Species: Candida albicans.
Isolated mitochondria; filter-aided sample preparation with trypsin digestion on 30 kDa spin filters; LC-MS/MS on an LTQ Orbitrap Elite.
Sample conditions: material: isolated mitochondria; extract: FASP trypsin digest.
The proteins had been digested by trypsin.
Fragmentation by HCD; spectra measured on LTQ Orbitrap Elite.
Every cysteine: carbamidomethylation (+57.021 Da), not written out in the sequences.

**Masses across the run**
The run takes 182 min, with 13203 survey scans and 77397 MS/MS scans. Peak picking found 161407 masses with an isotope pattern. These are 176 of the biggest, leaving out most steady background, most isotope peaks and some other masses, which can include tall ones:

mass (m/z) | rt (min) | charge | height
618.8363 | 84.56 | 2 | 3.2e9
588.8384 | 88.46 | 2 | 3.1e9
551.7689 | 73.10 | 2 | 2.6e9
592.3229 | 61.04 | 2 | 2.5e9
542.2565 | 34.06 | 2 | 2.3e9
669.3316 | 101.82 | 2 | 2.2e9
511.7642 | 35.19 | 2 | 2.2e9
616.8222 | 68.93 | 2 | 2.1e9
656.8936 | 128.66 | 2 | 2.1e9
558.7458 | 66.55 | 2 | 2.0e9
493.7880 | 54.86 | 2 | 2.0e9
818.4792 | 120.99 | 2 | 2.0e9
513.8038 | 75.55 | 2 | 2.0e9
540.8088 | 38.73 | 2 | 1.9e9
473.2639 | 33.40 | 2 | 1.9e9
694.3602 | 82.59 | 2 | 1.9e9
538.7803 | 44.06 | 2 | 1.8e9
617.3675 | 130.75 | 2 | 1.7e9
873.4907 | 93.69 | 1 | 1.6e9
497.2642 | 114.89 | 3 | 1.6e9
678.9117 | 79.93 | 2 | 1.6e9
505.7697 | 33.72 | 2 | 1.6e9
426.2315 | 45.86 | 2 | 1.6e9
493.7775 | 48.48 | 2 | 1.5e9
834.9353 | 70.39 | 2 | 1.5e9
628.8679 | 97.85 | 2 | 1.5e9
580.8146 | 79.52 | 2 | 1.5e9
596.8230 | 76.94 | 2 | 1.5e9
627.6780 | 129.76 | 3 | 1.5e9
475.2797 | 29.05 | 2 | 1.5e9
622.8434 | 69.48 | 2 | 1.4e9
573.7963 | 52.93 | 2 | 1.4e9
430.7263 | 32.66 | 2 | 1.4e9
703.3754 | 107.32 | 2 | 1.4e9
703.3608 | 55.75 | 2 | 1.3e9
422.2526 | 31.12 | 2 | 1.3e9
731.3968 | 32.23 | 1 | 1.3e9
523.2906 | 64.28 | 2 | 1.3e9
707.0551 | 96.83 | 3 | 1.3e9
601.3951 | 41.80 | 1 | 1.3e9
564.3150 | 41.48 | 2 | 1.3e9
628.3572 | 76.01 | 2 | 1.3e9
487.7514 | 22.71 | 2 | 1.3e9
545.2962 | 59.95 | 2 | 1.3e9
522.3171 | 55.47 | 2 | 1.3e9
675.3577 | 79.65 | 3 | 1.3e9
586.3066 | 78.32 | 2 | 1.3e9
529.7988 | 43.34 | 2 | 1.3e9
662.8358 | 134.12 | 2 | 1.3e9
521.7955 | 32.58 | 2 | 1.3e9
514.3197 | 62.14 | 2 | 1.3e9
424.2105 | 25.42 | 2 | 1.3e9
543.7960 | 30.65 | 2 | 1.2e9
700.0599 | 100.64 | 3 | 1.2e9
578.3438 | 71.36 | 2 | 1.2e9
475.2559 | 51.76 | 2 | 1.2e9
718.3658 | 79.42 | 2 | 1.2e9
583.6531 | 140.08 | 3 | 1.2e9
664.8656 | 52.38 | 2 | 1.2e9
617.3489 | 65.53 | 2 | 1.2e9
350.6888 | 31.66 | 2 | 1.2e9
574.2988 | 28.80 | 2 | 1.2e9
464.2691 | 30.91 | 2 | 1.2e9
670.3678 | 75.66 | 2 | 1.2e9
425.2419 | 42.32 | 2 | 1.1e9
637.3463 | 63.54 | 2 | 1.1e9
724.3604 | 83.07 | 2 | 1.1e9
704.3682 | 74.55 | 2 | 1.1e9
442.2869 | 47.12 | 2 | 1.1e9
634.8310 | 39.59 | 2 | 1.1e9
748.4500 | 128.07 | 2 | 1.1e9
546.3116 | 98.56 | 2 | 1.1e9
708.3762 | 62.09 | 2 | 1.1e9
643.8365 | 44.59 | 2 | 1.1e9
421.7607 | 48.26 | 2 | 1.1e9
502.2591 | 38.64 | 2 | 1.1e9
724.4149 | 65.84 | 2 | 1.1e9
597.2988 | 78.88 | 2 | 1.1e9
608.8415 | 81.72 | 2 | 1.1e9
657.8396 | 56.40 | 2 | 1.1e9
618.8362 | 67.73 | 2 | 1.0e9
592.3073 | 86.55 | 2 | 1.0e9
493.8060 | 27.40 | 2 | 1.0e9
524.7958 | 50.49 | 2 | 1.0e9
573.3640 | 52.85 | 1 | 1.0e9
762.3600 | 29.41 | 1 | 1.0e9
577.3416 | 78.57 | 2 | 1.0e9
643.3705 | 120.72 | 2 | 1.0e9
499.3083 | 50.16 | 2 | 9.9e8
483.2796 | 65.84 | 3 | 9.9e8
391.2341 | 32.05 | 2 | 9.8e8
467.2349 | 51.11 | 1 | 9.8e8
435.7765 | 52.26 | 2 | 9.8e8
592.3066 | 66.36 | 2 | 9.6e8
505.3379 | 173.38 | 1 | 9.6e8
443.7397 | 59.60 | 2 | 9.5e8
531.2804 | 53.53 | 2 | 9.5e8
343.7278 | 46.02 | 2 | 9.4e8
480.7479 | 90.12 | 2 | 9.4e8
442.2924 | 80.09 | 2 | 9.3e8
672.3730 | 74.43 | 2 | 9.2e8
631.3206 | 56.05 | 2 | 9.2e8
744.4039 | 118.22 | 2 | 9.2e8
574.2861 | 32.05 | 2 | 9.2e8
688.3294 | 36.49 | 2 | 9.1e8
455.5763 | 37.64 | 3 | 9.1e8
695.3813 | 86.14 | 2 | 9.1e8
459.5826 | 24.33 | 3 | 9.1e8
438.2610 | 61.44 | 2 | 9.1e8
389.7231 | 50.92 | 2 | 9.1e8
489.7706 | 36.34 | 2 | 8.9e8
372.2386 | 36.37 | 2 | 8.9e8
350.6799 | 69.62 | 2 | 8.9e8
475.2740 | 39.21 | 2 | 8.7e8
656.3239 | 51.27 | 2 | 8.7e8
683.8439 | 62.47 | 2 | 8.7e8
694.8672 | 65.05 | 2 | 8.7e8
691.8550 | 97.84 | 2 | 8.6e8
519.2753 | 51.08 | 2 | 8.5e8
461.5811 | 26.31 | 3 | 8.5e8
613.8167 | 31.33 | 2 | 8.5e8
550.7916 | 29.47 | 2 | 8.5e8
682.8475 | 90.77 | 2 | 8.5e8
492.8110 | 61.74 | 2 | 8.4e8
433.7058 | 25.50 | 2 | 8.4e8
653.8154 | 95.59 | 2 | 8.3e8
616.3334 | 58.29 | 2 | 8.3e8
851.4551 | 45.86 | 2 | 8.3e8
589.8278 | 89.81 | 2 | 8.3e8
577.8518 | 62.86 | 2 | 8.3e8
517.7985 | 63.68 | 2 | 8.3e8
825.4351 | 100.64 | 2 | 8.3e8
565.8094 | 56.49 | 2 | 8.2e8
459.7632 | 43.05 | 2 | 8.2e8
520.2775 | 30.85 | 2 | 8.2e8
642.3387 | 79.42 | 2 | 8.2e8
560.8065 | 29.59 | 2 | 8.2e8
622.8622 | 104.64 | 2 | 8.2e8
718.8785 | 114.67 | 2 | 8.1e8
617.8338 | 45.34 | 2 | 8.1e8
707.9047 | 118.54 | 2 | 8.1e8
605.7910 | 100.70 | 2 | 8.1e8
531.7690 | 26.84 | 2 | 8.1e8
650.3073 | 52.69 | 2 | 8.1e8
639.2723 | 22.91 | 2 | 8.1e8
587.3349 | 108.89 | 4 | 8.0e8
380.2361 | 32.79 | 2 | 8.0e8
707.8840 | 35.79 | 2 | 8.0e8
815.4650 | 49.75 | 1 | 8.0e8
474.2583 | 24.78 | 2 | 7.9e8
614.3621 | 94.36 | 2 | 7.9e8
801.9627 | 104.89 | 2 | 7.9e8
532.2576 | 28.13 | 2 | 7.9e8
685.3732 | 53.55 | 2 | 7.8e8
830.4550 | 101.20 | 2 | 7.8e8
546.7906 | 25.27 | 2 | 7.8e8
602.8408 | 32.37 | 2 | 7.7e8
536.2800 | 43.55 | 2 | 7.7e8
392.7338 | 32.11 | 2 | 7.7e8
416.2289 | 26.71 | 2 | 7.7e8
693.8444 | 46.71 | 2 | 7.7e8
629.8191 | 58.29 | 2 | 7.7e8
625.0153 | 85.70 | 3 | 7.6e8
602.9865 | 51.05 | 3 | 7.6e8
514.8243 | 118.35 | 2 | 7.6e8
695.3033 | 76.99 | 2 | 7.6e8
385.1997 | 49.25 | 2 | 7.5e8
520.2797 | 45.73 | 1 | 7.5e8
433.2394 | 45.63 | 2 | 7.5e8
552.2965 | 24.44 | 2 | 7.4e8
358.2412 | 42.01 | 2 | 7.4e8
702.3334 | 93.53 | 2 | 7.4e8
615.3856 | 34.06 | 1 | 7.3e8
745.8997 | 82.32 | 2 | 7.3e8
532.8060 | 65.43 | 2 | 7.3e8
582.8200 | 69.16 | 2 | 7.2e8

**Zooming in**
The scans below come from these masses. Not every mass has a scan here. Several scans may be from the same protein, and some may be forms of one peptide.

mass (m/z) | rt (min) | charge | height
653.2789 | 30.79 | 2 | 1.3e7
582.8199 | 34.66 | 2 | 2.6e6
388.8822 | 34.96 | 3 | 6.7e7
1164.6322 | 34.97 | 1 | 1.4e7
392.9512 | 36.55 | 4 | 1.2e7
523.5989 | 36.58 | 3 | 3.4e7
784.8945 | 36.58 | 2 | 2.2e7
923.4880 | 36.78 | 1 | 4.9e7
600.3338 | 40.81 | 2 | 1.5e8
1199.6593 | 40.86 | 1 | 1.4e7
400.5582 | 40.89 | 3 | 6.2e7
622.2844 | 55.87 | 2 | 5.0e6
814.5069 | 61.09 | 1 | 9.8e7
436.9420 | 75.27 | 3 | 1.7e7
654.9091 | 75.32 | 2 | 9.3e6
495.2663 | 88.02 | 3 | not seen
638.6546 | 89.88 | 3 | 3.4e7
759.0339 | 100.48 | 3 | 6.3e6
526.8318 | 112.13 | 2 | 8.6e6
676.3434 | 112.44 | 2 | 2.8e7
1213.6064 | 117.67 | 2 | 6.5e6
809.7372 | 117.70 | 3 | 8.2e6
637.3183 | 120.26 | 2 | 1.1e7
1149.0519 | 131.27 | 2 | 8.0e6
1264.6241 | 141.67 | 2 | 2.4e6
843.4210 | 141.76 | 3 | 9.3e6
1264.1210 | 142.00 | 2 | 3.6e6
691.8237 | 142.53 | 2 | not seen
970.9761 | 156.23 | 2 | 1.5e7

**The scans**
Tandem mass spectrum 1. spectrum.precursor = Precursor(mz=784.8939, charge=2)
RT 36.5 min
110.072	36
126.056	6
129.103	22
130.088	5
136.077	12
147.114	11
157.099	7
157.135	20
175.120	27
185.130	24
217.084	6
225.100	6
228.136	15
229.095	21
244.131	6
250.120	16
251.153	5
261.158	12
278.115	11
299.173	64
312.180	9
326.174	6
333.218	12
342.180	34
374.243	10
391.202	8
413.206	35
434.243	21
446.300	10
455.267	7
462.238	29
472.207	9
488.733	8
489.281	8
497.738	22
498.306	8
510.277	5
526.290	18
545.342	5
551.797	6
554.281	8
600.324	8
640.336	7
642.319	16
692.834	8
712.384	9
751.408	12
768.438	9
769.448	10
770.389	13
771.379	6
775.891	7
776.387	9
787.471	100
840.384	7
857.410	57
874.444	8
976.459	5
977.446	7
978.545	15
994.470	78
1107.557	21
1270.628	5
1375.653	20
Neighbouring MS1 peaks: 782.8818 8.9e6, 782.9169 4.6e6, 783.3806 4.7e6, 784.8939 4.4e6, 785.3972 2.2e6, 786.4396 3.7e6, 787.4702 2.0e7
Assignments:
imm(H) 110.072
imm(Y) 136.077
a2+ 157.135
y1+ 175.120
b2+ 185.130
int HS 225.100
int LN 228.136
int NY-CO 250.120
int IH 251.153
int NY 278.115
b3+ 299.173
y2+ 312.180
b7-H2O++ 391.202
a4+ 434.243
b4+ 462.238
y3+ 472.207
y8-H2O++ 488.733
y8++ 497.738
y9++ 554.281
y5+ 642.319
y11++ 692.834
b6+ 712.384
prec-H2O++ 775.891
prec-NH3++ 776.387
y7-NH3+ 840.384
y7+ 857.410
y8-H2O+ 976.459
y8-NH3+ 977.446
y8+ 994.470
y9+ 1107.557
y10+ 1270.628
Best match: ALNYIHSQGICHR - confident

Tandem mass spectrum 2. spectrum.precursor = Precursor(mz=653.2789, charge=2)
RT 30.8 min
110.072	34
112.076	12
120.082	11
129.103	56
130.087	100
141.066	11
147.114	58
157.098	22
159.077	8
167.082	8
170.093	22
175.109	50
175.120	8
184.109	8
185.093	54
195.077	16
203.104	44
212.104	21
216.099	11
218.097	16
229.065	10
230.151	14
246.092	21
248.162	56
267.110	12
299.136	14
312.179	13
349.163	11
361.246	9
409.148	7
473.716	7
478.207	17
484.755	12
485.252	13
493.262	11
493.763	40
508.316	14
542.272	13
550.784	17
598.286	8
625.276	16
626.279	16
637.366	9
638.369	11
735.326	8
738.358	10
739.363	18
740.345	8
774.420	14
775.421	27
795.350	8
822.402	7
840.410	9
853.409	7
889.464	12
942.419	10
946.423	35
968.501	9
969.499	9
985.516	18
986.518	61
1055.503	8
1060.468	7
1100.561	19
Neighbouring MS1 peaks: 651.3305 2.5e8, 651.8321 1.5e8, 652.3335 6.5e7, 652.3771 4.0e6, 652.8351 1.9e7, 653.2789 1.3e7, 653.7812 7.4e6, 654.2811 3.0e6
Assignments:
imm(H) 110.072
y1+ 175.120
a2+ 218.097
b2-NH3+ 229.065
b2+ 246.092
y2+ 312.179
y7++ 473.716
y5+ 735.326
y7+ 946.423
y8+ 1060.468
Best match: NMNPNYMEHR - fairly confident

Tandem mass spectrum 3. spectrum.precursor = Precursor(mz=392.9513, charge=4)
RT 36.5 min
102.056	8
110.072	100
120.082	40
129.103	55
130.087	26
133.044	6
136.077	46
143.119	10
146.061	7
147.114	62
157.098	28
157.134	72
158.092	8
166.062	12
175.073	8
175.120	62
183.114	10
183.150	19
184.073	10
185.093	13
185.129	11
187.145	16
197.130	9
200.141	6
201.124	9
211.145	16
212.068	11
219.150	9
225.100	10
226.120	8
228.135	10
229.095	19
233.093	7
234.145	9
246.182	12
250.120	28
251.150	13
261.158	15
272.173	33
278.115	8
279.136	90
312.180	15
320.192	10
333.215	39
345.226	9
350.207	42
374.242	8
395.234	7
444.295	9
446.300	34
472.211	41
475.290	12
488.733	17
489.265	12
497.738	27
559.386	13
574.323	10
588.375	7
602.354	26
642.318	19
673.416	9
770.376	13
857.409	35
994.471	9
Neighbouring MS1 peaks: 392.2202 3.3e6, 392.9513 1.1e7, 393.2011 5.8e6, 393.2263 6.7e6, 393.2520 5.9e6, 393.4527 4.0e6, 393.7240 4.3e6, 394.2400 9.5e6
The same neutral mass as scan 1, at another charge and at about the same time. Shared peaks include that scan's b2+, y1+, y2+, y3+, y5+, y7+, y8+ and y8++.
Assignments:
imm(H) 110.072
imm(C(cam)) 133.044
imm(Y) 136.077
a2+ 157.134
y1-NH3+ 158.092
y1+ 175.120
b2+ 185.129
y2+ 312.180
y3+ 472.211
y8-H2O++ 488.733
y8++ 497.738
y5+ 642.318
y6+ 770.376
y7+ 857.409
y8+ 994.471
Best match: ALNYIHSQGICHR - confident

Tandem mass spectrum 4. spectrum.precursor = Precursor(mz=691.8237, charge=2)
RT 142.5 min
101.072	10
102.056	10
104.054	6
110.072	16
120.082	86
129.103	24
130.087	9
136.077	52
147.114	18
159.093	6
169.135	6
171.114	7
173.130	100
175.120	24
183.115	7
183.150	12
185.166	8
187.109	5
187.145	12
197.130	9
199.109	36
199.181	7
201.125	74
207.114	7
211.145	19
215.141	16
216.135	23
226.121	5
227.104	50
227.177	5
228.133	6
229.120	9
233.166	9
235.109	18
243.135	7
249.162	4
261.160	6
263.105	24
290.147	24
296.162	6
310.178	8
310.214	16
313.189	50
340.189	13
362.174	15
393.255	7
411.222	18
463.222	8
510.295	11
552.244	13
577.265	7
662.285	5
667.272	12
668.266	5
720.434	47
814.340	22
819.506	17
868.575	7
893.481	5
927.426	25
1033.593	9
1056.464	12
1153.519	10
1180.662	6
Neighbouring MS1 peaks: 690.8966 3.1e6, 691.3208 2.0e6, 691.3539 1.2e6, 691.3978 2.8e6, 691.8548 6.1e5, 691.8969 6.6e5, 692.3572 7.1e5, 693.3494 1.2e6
Assignments:
imm(E) 102.056
imm(F) 120.082
y1+ 175.120
a2+ 201.125
b2+ 229.120
y2+ 290.147
int LPE 340.189
y4+ 552.244
y9++ 577.265
y5+ 667.272
y6+ 814.340
y7+ 927.426
y8+ 1056.464
y9+ 1153.519
Best match: DLPELFDFDDR isolated at M+1 - confident

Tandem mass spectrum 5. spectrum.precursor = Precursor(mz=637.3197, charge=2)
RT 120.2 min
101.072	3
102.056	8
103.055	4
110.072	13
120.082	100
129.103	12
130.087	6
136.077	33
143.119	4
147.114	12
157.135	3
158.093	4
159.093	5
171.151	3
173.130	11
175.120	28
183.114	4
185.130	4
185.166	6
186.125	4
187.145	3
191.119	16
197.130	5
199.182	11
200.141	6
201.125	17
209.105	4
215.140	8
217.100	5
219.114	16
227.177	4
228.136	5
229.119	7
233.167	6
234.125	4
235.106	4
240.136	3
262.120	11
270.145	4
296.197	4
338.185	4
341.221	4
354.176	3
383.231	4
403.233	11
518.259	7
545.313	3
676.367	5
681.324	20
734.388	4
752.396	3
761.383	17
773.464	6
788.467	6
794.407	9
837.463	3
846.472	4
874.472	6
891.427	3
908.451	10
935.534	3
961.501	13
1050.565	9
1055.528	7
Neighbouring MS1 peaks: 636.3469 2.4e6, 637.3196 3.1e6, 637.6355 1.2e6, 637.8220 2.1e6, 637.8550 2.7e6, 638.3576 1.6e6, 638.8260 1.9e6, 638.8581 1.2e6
Assignments:
imm(F) 120.082
imm(Y) 136.077
y1-NH3+ 158.093
y1+ 175.120
a2+ 191.119
int NI-CO 200.141
int DI-CO 201.125
b2+ 219.114
int NI 228.136
int DI 229.119
int FN-CO 234.125
int FN 262.120
a3+ 338.185
y3+ 403.233
y4+ 518.259
y5+ 681.324
y6+ 794.407
y7-NH3+ 891.427
y7+ 908.451
y8+ 1055.528
Best match: FAFNIYDIDR - confident

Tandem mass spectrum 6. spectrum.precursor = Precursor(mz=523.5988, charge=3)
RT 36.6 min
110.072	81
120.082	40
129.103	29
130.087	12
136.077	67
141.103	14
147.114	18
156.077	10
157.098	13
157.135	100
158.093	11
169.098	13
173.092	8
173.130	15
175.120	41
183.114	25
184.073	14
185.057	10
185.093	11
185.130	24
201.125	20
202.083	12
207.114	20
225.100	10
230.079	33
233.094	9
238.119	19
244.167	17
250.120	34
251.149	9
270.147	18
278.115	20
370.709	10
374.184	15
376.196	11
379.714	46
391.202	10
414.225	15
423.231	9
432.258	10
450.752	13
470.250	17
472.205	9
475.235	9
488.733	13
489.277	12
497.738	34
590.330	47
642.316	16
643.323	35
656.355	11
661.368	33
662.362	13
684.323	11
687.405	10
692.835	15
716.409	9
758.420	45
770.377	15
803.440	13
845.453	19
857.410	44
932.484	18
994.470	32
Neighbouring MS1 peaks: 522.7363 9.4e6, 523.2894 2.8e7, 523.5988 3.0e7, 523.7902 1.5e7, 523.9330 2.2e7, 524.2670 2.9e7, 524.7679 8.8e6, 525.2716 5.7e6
Same neutral mass as scan 1, at another charge and at about the same time. Recurring here: that scan's b2+, y1+, y5+, y7+, y8+, y8++ and y11++.
Assignments:
imm(H) 110.072
imm(Y) 136.077
a2+ 157.135
y1-NH3+ 158.093
y1+ 175.120
b2+ 185.130
b7-H2O++ 391.202
y8-H2O++ 488.733
y8++ 497.738
y5+ 642.316
y11-NH3++ 684.323
y11++ 692.835
y6+ 770.377
y7+ 857.410
y8+ 994.470
Best match: ALNYIHSQGICHR - confident
Looks chimeric with: LSSPATLNSR, charge 2, m/z 523.29; its peaks: b2+ 201.125, y3+ 376.196, y4+ 489.277, y5+ 590.330, y6+ 661.368, y7+ 758.420, y8+ 845.453, y9+ 932.484

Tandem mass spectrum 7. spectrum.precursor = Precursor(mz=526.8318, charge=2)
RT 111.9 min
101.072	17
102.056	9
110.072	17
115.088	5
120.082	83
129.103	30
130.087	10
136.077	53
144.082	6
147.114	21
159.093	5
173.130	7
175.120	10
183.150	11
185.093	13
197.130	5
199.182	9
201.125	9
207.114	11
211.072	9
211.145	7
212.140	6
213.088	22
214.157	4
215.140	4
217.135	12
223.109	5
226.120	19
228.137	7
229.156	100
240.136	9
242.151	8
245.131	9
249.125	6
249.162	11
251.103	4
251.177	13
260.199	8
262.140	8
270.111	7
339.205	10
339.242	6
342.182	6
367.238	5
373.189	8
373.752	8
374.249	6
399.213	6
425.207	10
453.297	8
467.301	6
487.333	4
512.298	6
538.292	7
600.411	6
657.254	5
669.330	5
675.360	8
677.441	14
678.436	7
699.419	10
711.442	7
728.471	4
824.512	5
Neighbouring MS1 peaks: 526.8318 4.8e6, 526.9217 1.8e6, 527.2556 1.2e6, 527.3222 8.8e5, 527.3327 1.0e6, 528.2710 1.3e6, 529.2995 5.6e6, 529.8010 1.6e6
Assignments:
imm(Q) 101.072
imm(F) 120.082
y2-H2O+ 211.145
a2+ 217.135
y2+ 229.156
b2+ 245.131
int PQI 339.205
int IKP 339.242
b3+ 373.189
y8++ 453.297
int PQIK 467.301
int PQIKPI 677.441
b7+ 824.512
Best match: FPQIKPIPL - fairly confident

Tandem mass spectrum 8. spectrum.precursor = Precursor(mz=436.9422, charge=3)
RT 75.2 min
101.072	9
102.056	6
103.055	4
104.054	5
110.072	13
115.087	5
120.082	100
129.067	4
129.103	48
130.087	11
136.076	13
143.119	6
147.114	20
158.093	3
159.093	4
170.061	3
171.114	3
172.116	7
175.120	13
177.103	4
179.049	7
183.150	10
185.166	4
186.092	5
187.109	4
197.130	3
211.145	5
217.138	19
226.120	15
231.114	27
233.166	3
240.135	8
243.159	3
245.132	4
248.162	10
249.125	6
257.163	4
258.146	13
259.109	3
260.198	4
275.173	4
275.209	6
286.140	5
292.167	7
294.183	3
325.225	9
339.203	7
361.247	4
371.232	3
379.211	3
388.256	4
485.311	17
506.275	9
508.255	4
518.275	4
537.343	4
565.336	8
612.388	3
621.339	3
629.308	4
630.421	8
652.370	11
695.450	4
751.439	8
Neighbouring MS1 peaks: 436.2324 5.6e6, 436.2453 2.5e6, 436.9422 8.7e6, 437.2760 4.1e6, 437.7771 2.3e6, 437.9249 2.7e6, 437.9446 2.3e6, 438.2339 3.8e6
Assignments:
imm(Q) 101.072
imm(F) 120.082
y1-H2O+ 129.103
y1-NH3+ 130.087
y1+ 147.114
a2+ 217.138
y4++ 243.159
b2+ 245.132
y2-H2O+ 257.163
y2-NH3+ 258.146
y2+ 275.173
int PQI 339.203
y3-NH3+ 371.232
y3+ 388.256
y4+ 485.311
y6+ 695.450
Best match: FPQIKPIPLQK - confident

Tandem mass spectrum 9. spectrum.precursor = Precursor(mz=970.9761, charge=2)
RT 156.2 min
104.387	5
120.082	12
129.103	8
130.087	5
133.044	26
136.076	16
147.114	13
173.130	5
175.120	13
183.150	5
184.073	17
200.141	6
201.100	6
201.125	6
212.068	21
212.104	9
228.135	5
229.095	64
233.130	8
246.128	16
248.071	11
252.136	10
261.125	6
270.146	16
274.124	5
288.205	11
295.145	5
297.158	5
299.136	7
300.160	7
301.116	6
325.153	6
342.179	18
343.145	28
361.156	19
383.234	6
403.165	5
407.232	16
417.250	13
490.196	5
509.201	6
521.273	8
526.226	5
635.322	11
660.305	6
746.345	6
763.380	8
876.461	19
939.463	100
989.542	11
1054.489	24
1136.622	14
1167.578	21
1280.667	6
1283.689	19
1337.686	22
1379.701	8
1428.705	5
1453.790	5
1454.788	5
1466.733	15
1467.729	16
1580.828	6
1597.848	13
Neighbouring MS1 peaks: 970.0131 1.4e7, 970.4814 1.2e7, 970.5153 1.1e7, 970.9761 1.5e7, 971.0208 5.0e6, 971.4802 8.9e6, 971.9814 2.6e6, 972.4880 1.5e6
Assignments:
imm(F) 120.082
imm(C(cam)) 133.044
imm(Y) 136.076
a2+ 173.130
y1+ 175.120
b2+ 201.125
y2+ 288.205
int IEG 300.160
b3-H2O+ 343.145
b3+ 361.156
int CIE 403.165
y3+ 417.250
int SCIE 490.196
b6+ 660.305
y7+ 939.463
y8+ 1054.489
y9+ 1167.578
y10+ 1280.667
y11+ 1337.686
y12+ 1466.733
y12+ iso1 1467.729
Best match: ISCIEGLIDPYFDELR isolated at M+1 - fairly confident

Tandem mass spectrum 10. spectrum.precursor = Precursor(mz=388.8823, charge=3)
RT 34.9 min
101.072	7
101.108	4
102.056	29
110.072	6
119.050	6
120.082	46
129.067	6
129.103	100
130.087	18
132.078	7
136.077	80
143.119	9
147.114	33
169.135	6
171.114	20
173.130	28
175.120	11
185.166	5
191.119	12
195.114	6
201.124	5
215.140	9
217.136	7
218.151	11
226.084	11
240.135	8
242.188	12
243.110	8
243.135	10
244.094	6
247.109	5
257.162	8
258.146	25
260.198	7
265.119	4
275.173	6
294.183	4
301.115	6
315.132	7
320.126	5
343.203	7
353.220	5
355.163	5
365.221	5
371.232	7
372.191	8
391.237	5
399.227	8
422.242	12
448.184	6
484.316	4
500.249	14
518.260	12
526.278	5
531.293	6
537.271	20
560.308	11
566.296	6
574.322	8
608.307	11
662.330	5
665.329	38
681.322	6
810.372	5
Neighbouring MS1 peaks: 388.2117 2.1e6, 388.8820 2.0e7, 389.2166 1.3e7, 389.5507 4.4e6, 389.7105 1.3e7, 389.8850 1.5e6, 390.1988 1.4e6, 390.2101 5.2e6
Assignments:
imm(Q) 101.072
imm(K) 101.108
imm(E) 102.056
y1-H2O+ 129.103
y1-NH3+ 130.087
imm(Y) 136.077
y1+ 147.114
b3-H2O++ 169.135
y3++ 195.114
b2+ 242.188
y2-H2O+ 257.162
y2-NH3+ 258.146
y2+ 275.173
int KLE-H2O 353.220
int KLE 371.232
y3-NH3+ 372.191
b4+ 484.316
y4-H2O+ 500.249
y4+ 518.260
y8++ 526.278
y5+ 681.322
y6+ 810.372
Best match: LKLEYENQK - confident

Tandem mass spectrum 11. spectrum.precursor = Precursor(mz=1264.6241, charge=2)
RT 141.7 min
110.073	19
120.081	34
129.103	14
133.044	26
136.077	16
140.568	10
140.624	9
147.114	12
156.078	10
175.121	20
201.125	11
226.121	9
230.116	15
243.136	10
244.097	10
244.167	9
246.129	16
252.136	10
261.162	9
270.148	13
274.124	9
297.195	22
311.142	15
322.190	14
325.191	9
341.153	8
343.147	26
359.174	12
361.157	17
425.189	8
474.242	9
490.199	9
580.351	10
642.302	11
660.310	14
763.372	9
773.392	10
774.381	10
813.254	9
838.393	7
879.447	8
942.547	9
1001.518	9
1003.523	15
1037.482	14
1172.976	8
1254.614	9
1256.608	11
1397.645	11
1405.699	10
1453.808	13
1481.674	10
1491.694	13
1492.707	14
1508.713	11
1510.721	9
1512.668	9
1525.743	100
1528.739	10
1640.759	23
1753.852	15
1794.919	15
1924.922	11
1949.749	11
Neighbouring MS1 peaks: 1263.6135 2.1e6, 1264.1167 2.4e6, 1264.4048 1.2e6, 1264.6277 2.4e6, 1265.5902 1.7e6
Assignments:
imm(F) 120.081
y1-H2O+ 129.103
imm(C(cam)) 133.044
imm(Y) 136.077
y1+ 147.114
b2+ 201.125
b3-H2O+ 343.147
b3+ 361.157
b4+ 474.242
int SCIE 490.199
b6-H2O+ 642.302
b6+ 660.310
y12++ 763.372
b7+ 773.392
y8+ 1003.523
prec-H2O++ 1254.614
y12-NH3+ 1508.713
y12+ 1525.743
y13+ 1640.759
y14+ 1753.852
Best match: ISCIEGLIDPYFDELRNENTK isolated at M+2 - fairly confident

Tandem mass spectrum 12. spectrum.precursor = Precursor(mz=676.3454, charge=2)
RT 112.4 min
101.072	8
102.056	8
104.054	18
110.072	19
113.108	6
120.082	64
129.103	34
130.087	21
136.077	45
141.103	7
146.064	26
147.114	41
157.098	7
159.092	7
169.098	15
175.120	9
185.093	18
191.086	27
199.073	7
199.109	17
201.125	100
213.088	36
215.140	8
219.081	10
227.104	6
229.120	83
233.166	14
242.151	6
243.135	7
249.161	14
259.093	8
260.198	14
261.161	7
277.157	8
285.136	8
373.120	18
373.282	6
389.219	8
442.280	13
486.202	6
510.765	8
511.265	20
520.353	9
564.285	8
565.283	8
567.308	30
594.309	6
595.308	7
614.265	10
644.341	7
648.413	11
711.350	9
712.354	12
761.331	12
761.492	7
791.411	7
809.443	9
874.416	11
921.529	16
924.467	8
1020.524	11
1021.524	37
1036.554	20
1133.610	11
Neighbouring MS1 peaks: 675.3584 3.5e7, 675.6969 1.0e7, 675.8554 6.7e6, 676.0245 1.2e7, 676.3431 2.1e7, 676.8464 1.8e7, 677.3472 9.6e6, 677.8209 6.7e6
Assignments:
imm(Q) 101.072
imm(M) 104.054
imm(F) 120.082
y1-H2O+ 129.103
y1-NH3+ 130.087
y1+ 147.114
a2+ 191.086
b2+ 219.081
y2+ 260.198
int PDC 373.120
y3+ 373.282
int IQF 389.219
int PDCI 486.202
y4+ 520.353
y9++ 567.308
int PDCIQ 614.265
y5+ 648.413
int PDCIQF 761.331
y6+ 761.492
y7+ 921.529
y8+ 1036.554
y9+ 1133.610
Best match: MSPDCIQFLIK - confident

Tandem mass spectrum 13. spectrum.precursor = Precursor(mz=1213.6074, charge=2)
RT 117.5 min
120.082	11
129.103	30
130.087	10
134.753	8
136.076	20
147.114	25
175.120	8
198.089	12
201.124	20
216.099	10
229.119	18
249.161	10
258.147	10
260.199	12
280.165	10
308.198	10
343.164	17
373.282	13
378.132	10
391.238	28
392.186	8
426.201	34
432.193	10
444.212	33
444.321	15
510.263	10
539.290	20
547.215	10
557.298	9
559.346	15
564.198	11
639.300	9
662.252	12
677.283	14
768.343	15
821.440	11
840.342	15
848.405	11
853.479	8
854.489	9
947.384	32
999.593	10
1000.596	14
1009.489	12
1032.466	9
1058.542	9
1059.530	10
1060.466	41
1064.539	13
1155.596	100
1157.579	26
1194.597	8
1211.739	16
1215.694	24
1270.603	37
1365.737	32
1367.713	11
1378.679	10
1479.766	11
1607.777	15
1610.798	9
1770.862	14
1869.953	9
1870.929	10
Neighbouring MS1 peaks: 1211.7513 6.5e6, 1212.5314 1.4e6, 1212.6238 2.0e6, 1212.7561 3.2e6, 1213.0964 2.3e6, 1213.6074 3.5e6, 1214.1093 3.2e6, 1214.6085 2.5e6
Assignments:
y1-H2O+ 129.103
y1-NH3+ 130.087
y1+ 147.114
y2-NH3+ 258.147
int PIP 308.198
b4+ 432.193
int PPISD 510.263
b5+ 547.215
int PPISDE 639.300
b6+ 662.252
y7+ 848.405
b9+ 947.384
a10+ 1032.466
y9+ 1058.542
b10+ 1060.466
y10+ 1155.596
b12+ 1270.603
y12+ 1365.737
Best match: KMGDDDLGDIPIPPISDEELQK isolated at M+1 - fairly confident

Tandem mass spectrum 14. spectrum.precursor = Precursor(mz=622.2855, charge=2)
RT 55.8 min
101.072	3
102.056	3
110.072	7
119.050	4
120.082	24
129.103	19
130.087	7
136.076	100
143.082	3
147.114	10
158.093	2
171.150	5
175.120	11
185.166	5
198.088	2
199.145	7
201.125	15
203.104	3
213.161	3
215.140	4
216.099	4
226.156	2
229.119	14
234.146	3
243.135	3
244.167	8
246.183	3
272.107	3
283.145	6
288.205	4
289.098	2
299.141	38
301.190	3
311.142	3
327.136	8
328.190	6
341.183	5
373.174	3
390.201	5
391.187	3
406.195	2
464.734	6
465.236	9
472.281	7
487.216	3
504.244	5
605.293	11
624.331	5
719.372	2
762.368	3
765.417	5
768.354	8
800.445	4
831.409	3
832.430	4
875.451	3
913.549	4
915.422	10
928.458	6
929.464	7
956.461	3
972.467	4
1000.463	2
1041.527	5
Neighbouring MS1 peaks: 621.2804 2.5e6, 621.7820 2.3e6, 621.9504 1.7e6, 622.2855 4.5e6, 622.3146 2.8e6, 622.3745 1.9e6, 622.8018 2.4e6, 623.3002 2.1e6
Assignments:
imm(E) 102.056
imm(F) 120.082
y1-H2O+ 129.103
y1-NH3+ 130.087
imm(Y) 136.076
y1+ 147.114
int TN-H2O 198.088
int TN 216.099
int YF-CO 283.145
a2+ 299.141
int YF 311.142
b2+ 327.136
y3-NH3+ 373.174
y3+ 390.201
y4-NH3+ 487.216
y4+ 504.244
y5+ 605.293
y6+ 768.354
y7+ 915.422
Best match: YYFYTNNEK isolated at M+2 - confident

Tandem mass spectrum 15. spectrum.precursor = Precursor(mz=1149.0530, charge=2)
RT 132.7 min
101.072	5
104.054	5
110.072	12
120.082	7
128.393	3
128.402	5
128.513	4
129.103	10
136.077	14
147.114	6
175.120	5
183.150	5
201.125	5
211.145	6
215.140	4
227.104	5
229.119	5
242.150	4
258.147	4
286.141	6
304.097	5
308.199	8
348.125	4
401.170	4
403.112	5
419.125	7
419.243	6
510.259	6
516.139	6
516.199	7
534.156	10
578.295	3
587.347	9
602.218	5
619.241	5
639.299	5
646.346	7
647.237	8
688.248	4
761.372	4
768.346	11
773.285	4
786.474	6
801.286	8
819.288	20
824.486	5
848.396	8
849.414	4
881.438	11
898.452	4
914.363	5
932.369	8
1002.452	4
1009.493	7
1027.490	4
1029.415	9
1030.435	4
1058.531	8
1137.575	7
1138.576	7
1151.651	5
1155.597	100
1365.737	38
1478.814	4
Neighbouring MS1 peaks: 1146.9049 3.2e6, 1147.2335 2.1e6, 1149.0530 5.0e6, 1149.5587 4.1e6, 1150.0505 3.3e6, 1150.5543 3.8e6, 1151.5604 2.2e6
Assignments:
imm(Q) 101.072
imm(M) 104.054
y1-H2O+ 129.103
y1+ 147.114
int IP-CO 183.150
int IS 201.125
int IP 211.145
int DL 229.119
int LQ 242.150
y2-NH3+ 258.147
int DLG 286.141
b3+ 304.097
int PIP 308.199
int DDLG 401.170
int GDDD 403.112
b4+ 419.125
int PPISD 510.259
b5-H2O+ 516.139
b5+ 534.156
y10++ 578.295
a6+ 619.241
int PPISDE 639.299
y5+ 646.346
b6+ 647.237
y6+ 761.372
b8-H2O+ 801.286
b8+ 819.288
y7+ 848.396
b9-H2O+ 914.363
b9+ 932.369
b10+ 1029.415
y9+ 1058.531
y10-H2O+ 1137.575
y10-NH3+ 1138.576
y10+ 1155.597
y12+ 1365.737
y13+ 1478.814
Best match: MGDDDLGDIPIPPISDEELQK - confident

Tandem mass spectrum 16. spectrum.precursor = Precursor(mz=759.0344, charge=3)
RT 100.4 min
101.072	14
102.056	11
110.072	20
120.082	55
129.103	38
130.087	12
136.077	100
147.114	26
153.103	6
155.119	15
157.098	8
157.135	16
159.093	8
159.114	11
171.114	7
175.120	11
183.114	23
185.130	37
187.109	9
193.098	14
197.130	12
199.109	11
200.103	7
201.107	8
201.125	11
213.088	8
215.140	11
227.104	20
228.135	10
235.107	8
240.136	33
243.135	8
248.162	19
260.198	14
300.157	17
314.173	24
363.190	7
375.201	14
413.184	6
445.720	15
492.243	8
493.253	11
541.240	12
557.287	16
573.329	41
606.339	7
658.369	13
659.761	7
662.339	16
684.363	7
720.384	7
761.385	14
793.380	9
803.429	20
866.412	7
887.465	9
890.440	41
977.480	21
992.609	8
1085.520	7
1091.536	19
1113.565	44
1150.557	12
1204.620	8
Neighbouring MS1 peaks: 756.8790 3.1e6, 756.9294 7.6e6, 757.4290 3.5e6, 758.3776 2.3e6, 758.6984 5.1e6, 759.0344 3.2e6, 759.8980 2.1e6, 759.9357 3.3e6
Assignments:
imm(Q) 101.072
imm(E) 102.056
imm(H) 110.072
imm(F) 120.082
y1-H2O+ 129.103
y1-NH3+ 130.087
y1+ 147.114
b2+ 228.135
y2+ 260.198
y8++ 445.720
b4+ 493.253
b5+ 606.339
y6+ 662.339
b6+ 720.384
y7+ 793.380
y8+ 890.440
b10+ 1150.557
Best match: LNQHINSLDDFSPMSADELK isolated at M+1 - confident

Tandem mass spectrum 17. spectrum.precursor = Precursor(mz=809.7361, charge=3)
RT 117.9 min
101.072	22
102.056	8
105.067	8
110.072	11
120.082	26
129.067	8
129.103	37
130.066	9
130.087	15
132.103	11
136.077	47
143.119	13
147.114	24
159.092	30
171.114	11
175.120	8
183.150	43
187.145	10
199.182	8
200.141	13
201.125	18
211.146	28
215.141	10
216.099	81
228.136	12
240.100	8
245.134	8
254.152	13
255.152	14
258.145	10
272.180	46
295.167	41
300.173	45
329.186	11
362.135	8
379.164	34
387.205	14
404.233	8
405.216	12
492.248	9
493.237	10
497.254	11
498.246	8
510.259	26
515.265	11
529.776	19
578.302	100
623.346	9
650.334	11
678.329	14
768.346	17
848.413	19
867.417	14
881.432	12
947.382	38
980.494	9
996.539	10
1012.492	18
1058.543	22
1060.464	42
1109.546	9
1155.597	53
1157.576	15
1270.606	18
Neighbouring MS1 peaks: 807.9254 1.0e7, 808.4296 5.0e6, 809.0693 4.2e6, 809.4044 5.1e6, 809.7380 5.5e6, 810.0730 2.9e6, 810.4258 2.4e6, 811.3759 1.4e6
Assignments:
imm(Q) 101.072
imm(E) 102.056
y1-H2O+ 129.103
y1-NH3+ 130.087
y1+ 147.114
y2-NH3+ 258.145
b7-H2O++ 379.164
int PPISD 510.259
y9++ 529.776
y10++ 578.302
y7+ 848.413
b17-H2O++ 881.432
b9+ 947.382
y9+ 1058.543
b10+ 1060.464
y10+ 1155.597
b12+ 1270.606
Best match: KMGDDDLGDIPIPPISDEELQK isolated at M+2 - fairly confident

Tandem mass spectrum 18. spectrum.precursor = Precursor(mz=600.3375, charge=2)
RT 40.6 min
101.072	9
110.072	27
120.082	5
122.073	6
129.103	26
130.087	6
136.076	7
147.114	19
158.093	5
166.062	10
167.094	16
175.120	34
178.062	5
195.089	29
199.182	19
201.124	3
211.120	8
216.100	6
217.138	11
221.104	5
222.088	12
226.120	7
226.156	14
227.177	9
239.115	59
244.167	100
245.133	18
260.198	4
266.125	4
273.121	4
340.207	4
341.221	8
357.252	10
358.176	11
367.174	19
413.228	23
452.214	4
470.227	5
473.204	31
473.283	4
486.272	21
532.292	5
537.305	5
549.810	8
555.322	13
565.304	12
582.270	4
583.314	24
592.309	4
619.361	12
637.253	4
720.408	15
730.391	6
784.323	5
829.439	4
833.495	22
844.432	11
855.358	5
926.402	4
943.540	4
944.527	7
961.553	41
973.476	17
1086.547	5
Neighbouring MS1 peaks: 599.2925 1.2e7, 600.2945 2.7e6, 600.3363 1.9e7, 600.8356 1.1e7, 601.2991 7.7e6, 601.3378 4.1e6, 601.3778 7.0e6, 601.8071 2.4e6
Assignments:
imm(Q) 101.072
imm(H) 110.072
imm(Y) 136.076
y1-NH3+ 158.093
y1+ 175.120
a2+ 211.120
b2-H2O+ 221.104
b2+ 239.115
b3+ 367.174
y9++ 549.810
y5+ 619.361
y6+ 720.408
y7+ 833.495
y8-H2O+ 943.540
y8-NH3+ 944.527
y8+ 961.553
Best match: THQITPALYR - fairly confident

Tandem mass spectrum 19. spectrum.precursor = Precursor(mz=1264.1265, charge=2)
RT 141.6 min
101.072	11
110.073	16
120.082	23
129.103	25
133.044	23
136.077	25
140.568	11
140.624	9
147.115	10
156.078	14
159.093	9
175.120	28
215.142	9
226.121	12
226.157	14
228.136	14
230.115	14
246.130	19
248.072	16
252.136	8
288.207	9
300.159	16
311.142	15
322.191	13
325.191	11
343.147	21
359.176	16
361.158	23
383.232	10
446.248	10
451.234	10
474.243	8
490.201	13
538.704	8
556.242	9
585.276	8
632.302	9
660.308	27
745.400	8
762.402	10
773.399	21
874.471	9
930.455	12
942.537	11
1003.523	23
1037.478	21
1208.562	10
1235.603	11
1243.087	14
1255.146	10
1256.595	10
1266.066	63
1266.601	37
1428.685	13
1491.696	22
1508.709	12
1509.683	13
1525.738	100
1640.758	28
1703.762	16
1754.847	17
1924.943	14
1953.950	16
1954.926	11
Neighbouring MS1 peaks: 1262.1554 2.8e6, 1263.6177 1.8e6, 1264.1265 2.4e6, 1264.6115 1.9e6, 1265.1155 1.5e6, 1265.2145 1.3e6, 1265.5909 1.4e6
Assignments:
imm(F) 120.082
y1-H2O+ 129.103
imm(C(cam)) 133.044
imm(Y) 136.077
y1+ 147.115
int IEG 300.159
b3-H2O+ 343.147
b3+ 361.158
a4+ 446.248
b4+ 474.243
int SCIE 490.201
b5-H2O+ 585.276
b6+ 660.308
a7+ 745.400
b7+ 773.399
y7+ 874.471
y8+ 1003.523
y11+ 1428.685
y12-NH3+ 1508.709
y12+ 1525.738
y13+ 1640.758
Best match: ISCIEGLIDPYFDELRNENTK isolated at M+1 - confident

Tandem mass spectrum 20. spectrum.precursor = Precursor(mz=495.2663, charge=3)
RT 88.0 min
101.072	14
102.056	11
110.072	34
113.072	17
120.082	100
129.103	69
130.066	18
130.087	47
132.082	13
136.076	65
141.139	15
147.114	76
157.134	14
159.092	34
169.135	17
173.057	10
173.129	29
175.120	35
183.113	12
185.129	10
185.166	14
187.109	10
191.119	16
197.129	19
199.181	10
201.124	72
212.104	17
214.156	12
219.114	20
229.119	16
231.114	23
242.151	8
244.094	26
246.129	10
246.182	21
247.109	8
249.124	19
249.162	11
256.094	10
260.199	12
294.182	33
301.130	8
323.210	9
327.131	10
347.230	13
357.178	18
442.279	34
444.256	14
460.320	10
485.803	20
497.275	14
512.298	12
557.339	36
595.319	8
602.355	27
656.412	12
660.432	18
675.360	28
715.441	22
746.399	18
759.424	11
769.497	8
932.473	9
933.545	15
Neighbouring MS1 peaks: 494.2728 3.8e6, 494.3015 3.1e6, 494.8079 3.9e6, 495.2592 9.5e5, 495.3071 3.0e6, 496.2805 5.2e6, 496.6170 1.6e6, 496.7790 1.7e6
Assignments:
a1+ 101.072
imm(H) 110.072
imm(Y) 136.076
imm(W) 159.092
y1+ 175.120
a2+ 214.156
b2+ 242.151
b3-H2O+ 323.210
y4+ 512.298
y5+ 675.360
y6+ 746.399
y7+ 932.473
Best match: QLVPNWAYSHLR - confident

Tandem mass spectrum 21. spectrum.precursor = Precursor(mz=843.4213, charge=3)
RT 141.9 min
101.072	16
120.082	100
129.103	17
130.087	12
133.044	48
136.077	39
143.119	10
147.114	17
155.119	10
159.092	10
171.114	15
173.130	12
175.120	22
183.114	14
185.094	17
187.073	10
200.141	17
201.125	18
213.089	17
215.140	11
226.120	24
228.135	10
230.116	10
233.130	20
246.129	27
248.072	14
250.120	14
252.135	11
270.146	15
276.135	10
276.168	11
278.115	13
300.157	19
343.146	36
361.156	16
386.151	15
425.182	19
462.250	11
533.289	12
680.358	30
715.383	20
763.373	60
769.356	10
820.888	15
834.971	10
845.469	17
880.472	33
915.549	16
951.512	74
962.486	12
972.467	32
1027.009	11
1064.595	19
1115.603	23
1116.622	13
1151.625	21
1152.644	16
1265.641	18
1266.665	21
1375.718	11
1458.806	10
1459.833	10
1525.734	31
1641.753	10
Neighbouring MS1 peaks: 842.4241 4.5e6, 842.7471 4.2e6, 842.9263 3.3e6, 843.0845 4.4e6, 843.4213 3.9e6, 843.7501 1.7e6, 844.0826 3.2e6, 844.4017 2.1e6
Assignments:
imm(F) 120.082
y1-H2O+ 129.103
y1-NH3+ 130.087
imm(C(cam)) 133.044
imm(Y) 136.077
y1+ 147.114
a2+ 173.130
b2-H2O+ 183.114
b2+ 201.125
y4++ 246.129
int IEG 300.157
b3-H2O+ 343.146
b3+ 361.156
y12++ 763.373
y13++ 820.888
y16++ 962.486
y17++ 1027.009
y10+ 1265.641
y12+ 1525.734
Best match: ISCIEGLIDPYFDELRNENTK isolated at M+2 - fairly confident

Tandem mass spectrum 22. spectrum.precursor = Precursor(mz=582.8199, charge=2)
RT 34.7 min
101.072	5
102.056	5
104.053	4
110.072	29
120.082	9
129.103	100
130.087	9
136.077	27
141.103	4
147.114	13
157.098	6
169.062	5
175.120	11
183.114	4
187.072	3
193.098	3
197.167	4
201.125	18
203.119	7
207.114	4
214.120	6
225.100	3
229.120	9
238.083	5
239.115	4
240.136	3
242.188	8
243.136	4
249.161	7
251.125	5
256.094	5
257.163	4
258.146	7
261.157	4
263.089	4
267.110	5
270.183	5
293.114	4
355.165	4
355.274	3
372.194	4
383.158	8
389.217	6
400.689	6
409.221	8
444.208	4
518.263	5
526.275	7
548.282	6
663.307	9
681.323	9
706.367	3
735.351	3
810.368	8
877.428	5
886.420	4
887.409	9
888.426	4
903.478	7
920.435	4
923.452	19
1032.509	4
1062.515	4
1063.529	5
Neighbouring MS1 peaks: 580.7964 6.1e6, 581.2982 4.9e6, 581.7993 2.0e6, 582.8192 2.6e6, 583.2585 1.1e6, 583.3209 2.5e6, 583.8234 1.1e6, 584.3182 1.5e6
Same neutral mass as scan 10, in a different charge state and at about the same time. Recurring here: that scan's b2+, y1+, y4+, y5+, y6+ and y8++.
Assignments:
imm(Q) 101.072
imm(E) 102.056
y1-H2O+ 129.103
y1-NH3+ 130.087
imm(Y) 136.077
y1+ 147.114
b2+ 242.188
y2-H2O+ 257.163
y2-NH3+ 258.146
b3+ 355.274
y3-NH3+ 372.194
y3+ 389.217
y4+ 518.263
y8++ 526.275
y5-H2O+ 663.307
y5+ 681.323
y6+ 810.368
y7+ 923.452
Best match: LKLEYENQK - confident

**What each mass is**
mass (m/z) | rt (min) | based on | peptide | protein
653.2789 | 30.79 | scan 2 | NMNPNYMEHR | RIM111
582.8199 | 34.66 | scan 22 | LKLEYENQK | Cytochrome c oxidase assembly factor 3 (A0A1D8PQV7)
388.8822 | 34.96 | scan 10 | LKLEYENQK | Cytochrome c oxidase assembly factor 3 (A0A1D8PQV7)
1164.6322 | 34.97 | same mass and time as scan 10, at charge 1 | LKLEYENQK | Cytochrome c oxidase assembly factor 3 (A0A1D8PQV7)
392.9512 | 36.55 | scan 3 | ALNYIHSQGICHR | RIM111
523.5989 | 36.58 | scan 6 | ALNYIHSQGICHR | RIM111
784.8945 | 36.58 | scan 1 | ALNYIHSQGICHR | RIM111
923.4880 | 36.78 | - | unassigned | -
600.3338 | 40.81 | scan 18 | THQITPALYR | Cytochrome c oxidase assembly factor 3 (A0A1D8PQV7)
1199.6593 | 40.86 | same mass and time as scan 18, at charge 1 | THQITPALYR | Cytochrome c oxidase assembly factor 3 (A0A1D8PQV7)
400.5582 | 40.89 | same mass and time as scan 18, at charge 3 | THQITPALYR | Cytochrome c oxidase assembly factor 3 (A0A1D8PQV7)
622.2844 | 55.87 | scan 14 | YYFYTNNEK isolated at M+2 | RIM111
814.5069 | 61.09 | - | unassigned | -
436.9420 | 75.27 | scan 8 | FPQIKPIPLQK | RIM111
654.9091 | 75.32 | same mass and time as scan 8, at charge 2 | FPQIKPIPLQK | RIM111
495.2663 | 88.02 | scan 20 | QLVPNWAYSHLR | RIM111
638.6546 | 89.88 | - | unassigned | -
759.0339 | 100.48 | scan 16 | LNQHINSLDDFSPMSADELK isolated at M+1 | RIM111
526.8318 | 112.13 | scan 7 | FPQIKPIPL | RIM111
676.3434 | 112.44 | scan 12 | MSPDCIQFLIK | RIM111
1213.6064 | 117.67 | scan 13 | KMGDDDLGDIPIPPISDEELQK isolated at M+1 | Cytochrome c oxidase assembly factor 3 (A0A1D8PQV7)
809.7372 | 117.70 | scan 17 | KMGDDDLGDIPIPPISDEELQK isolated at M+2 | Cytochrome c oxidase assembly factor 3 (A0A1D8PQV7)
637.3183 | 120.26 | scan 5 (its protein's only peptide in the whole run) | FAFNIYDIDR | CNB1 (rests on one peptide)
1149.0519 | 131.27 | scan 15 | MGDDDLGDIPIPPISDEELQK | Cytochrome c oxidase assembly factor 3 (A0A1D8PQV7)
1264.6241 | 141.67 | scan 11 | ISCIEGLIDPYFDELRNENTK isolated at M+2 | RIM111
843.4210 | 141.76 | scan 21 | ISCIEGLIDPYFDELRNENTK isolated at M+2 | RIM111
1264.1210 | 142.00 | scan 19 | ISCIEGLIDPYFDELRNENTK isolated at M+1 | RIM111
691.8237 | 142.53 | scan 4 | DLPELFDFDDR isolated at M+1 | RIM111
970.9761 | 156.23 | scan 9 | ISCIEGLIDPYFDELR isolated at M+1 | RIM111

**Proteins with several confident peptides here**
- Scans 1, 2, 3, 4, 6, 7, 8, 9, 11, 12, 14, 16, 19, 20 and 21: 11 peptides of Protein kinase domain-containing protein (RIM111, A0A1D8PH46). These scans cover residues 371-379, 424-436, 539-559, 564-574, 584-604, 641-651 and 662-693 of its 697 residues.
- Scans 10, 13, 15, 17, 18 and 22: 4 peptides of Cytochrome c oxidase assembly factor 3 (CAALFM_C701610WA, A0A1D8PQV7). These scans cover residues 19-28 and 58-88 of its 88 residues.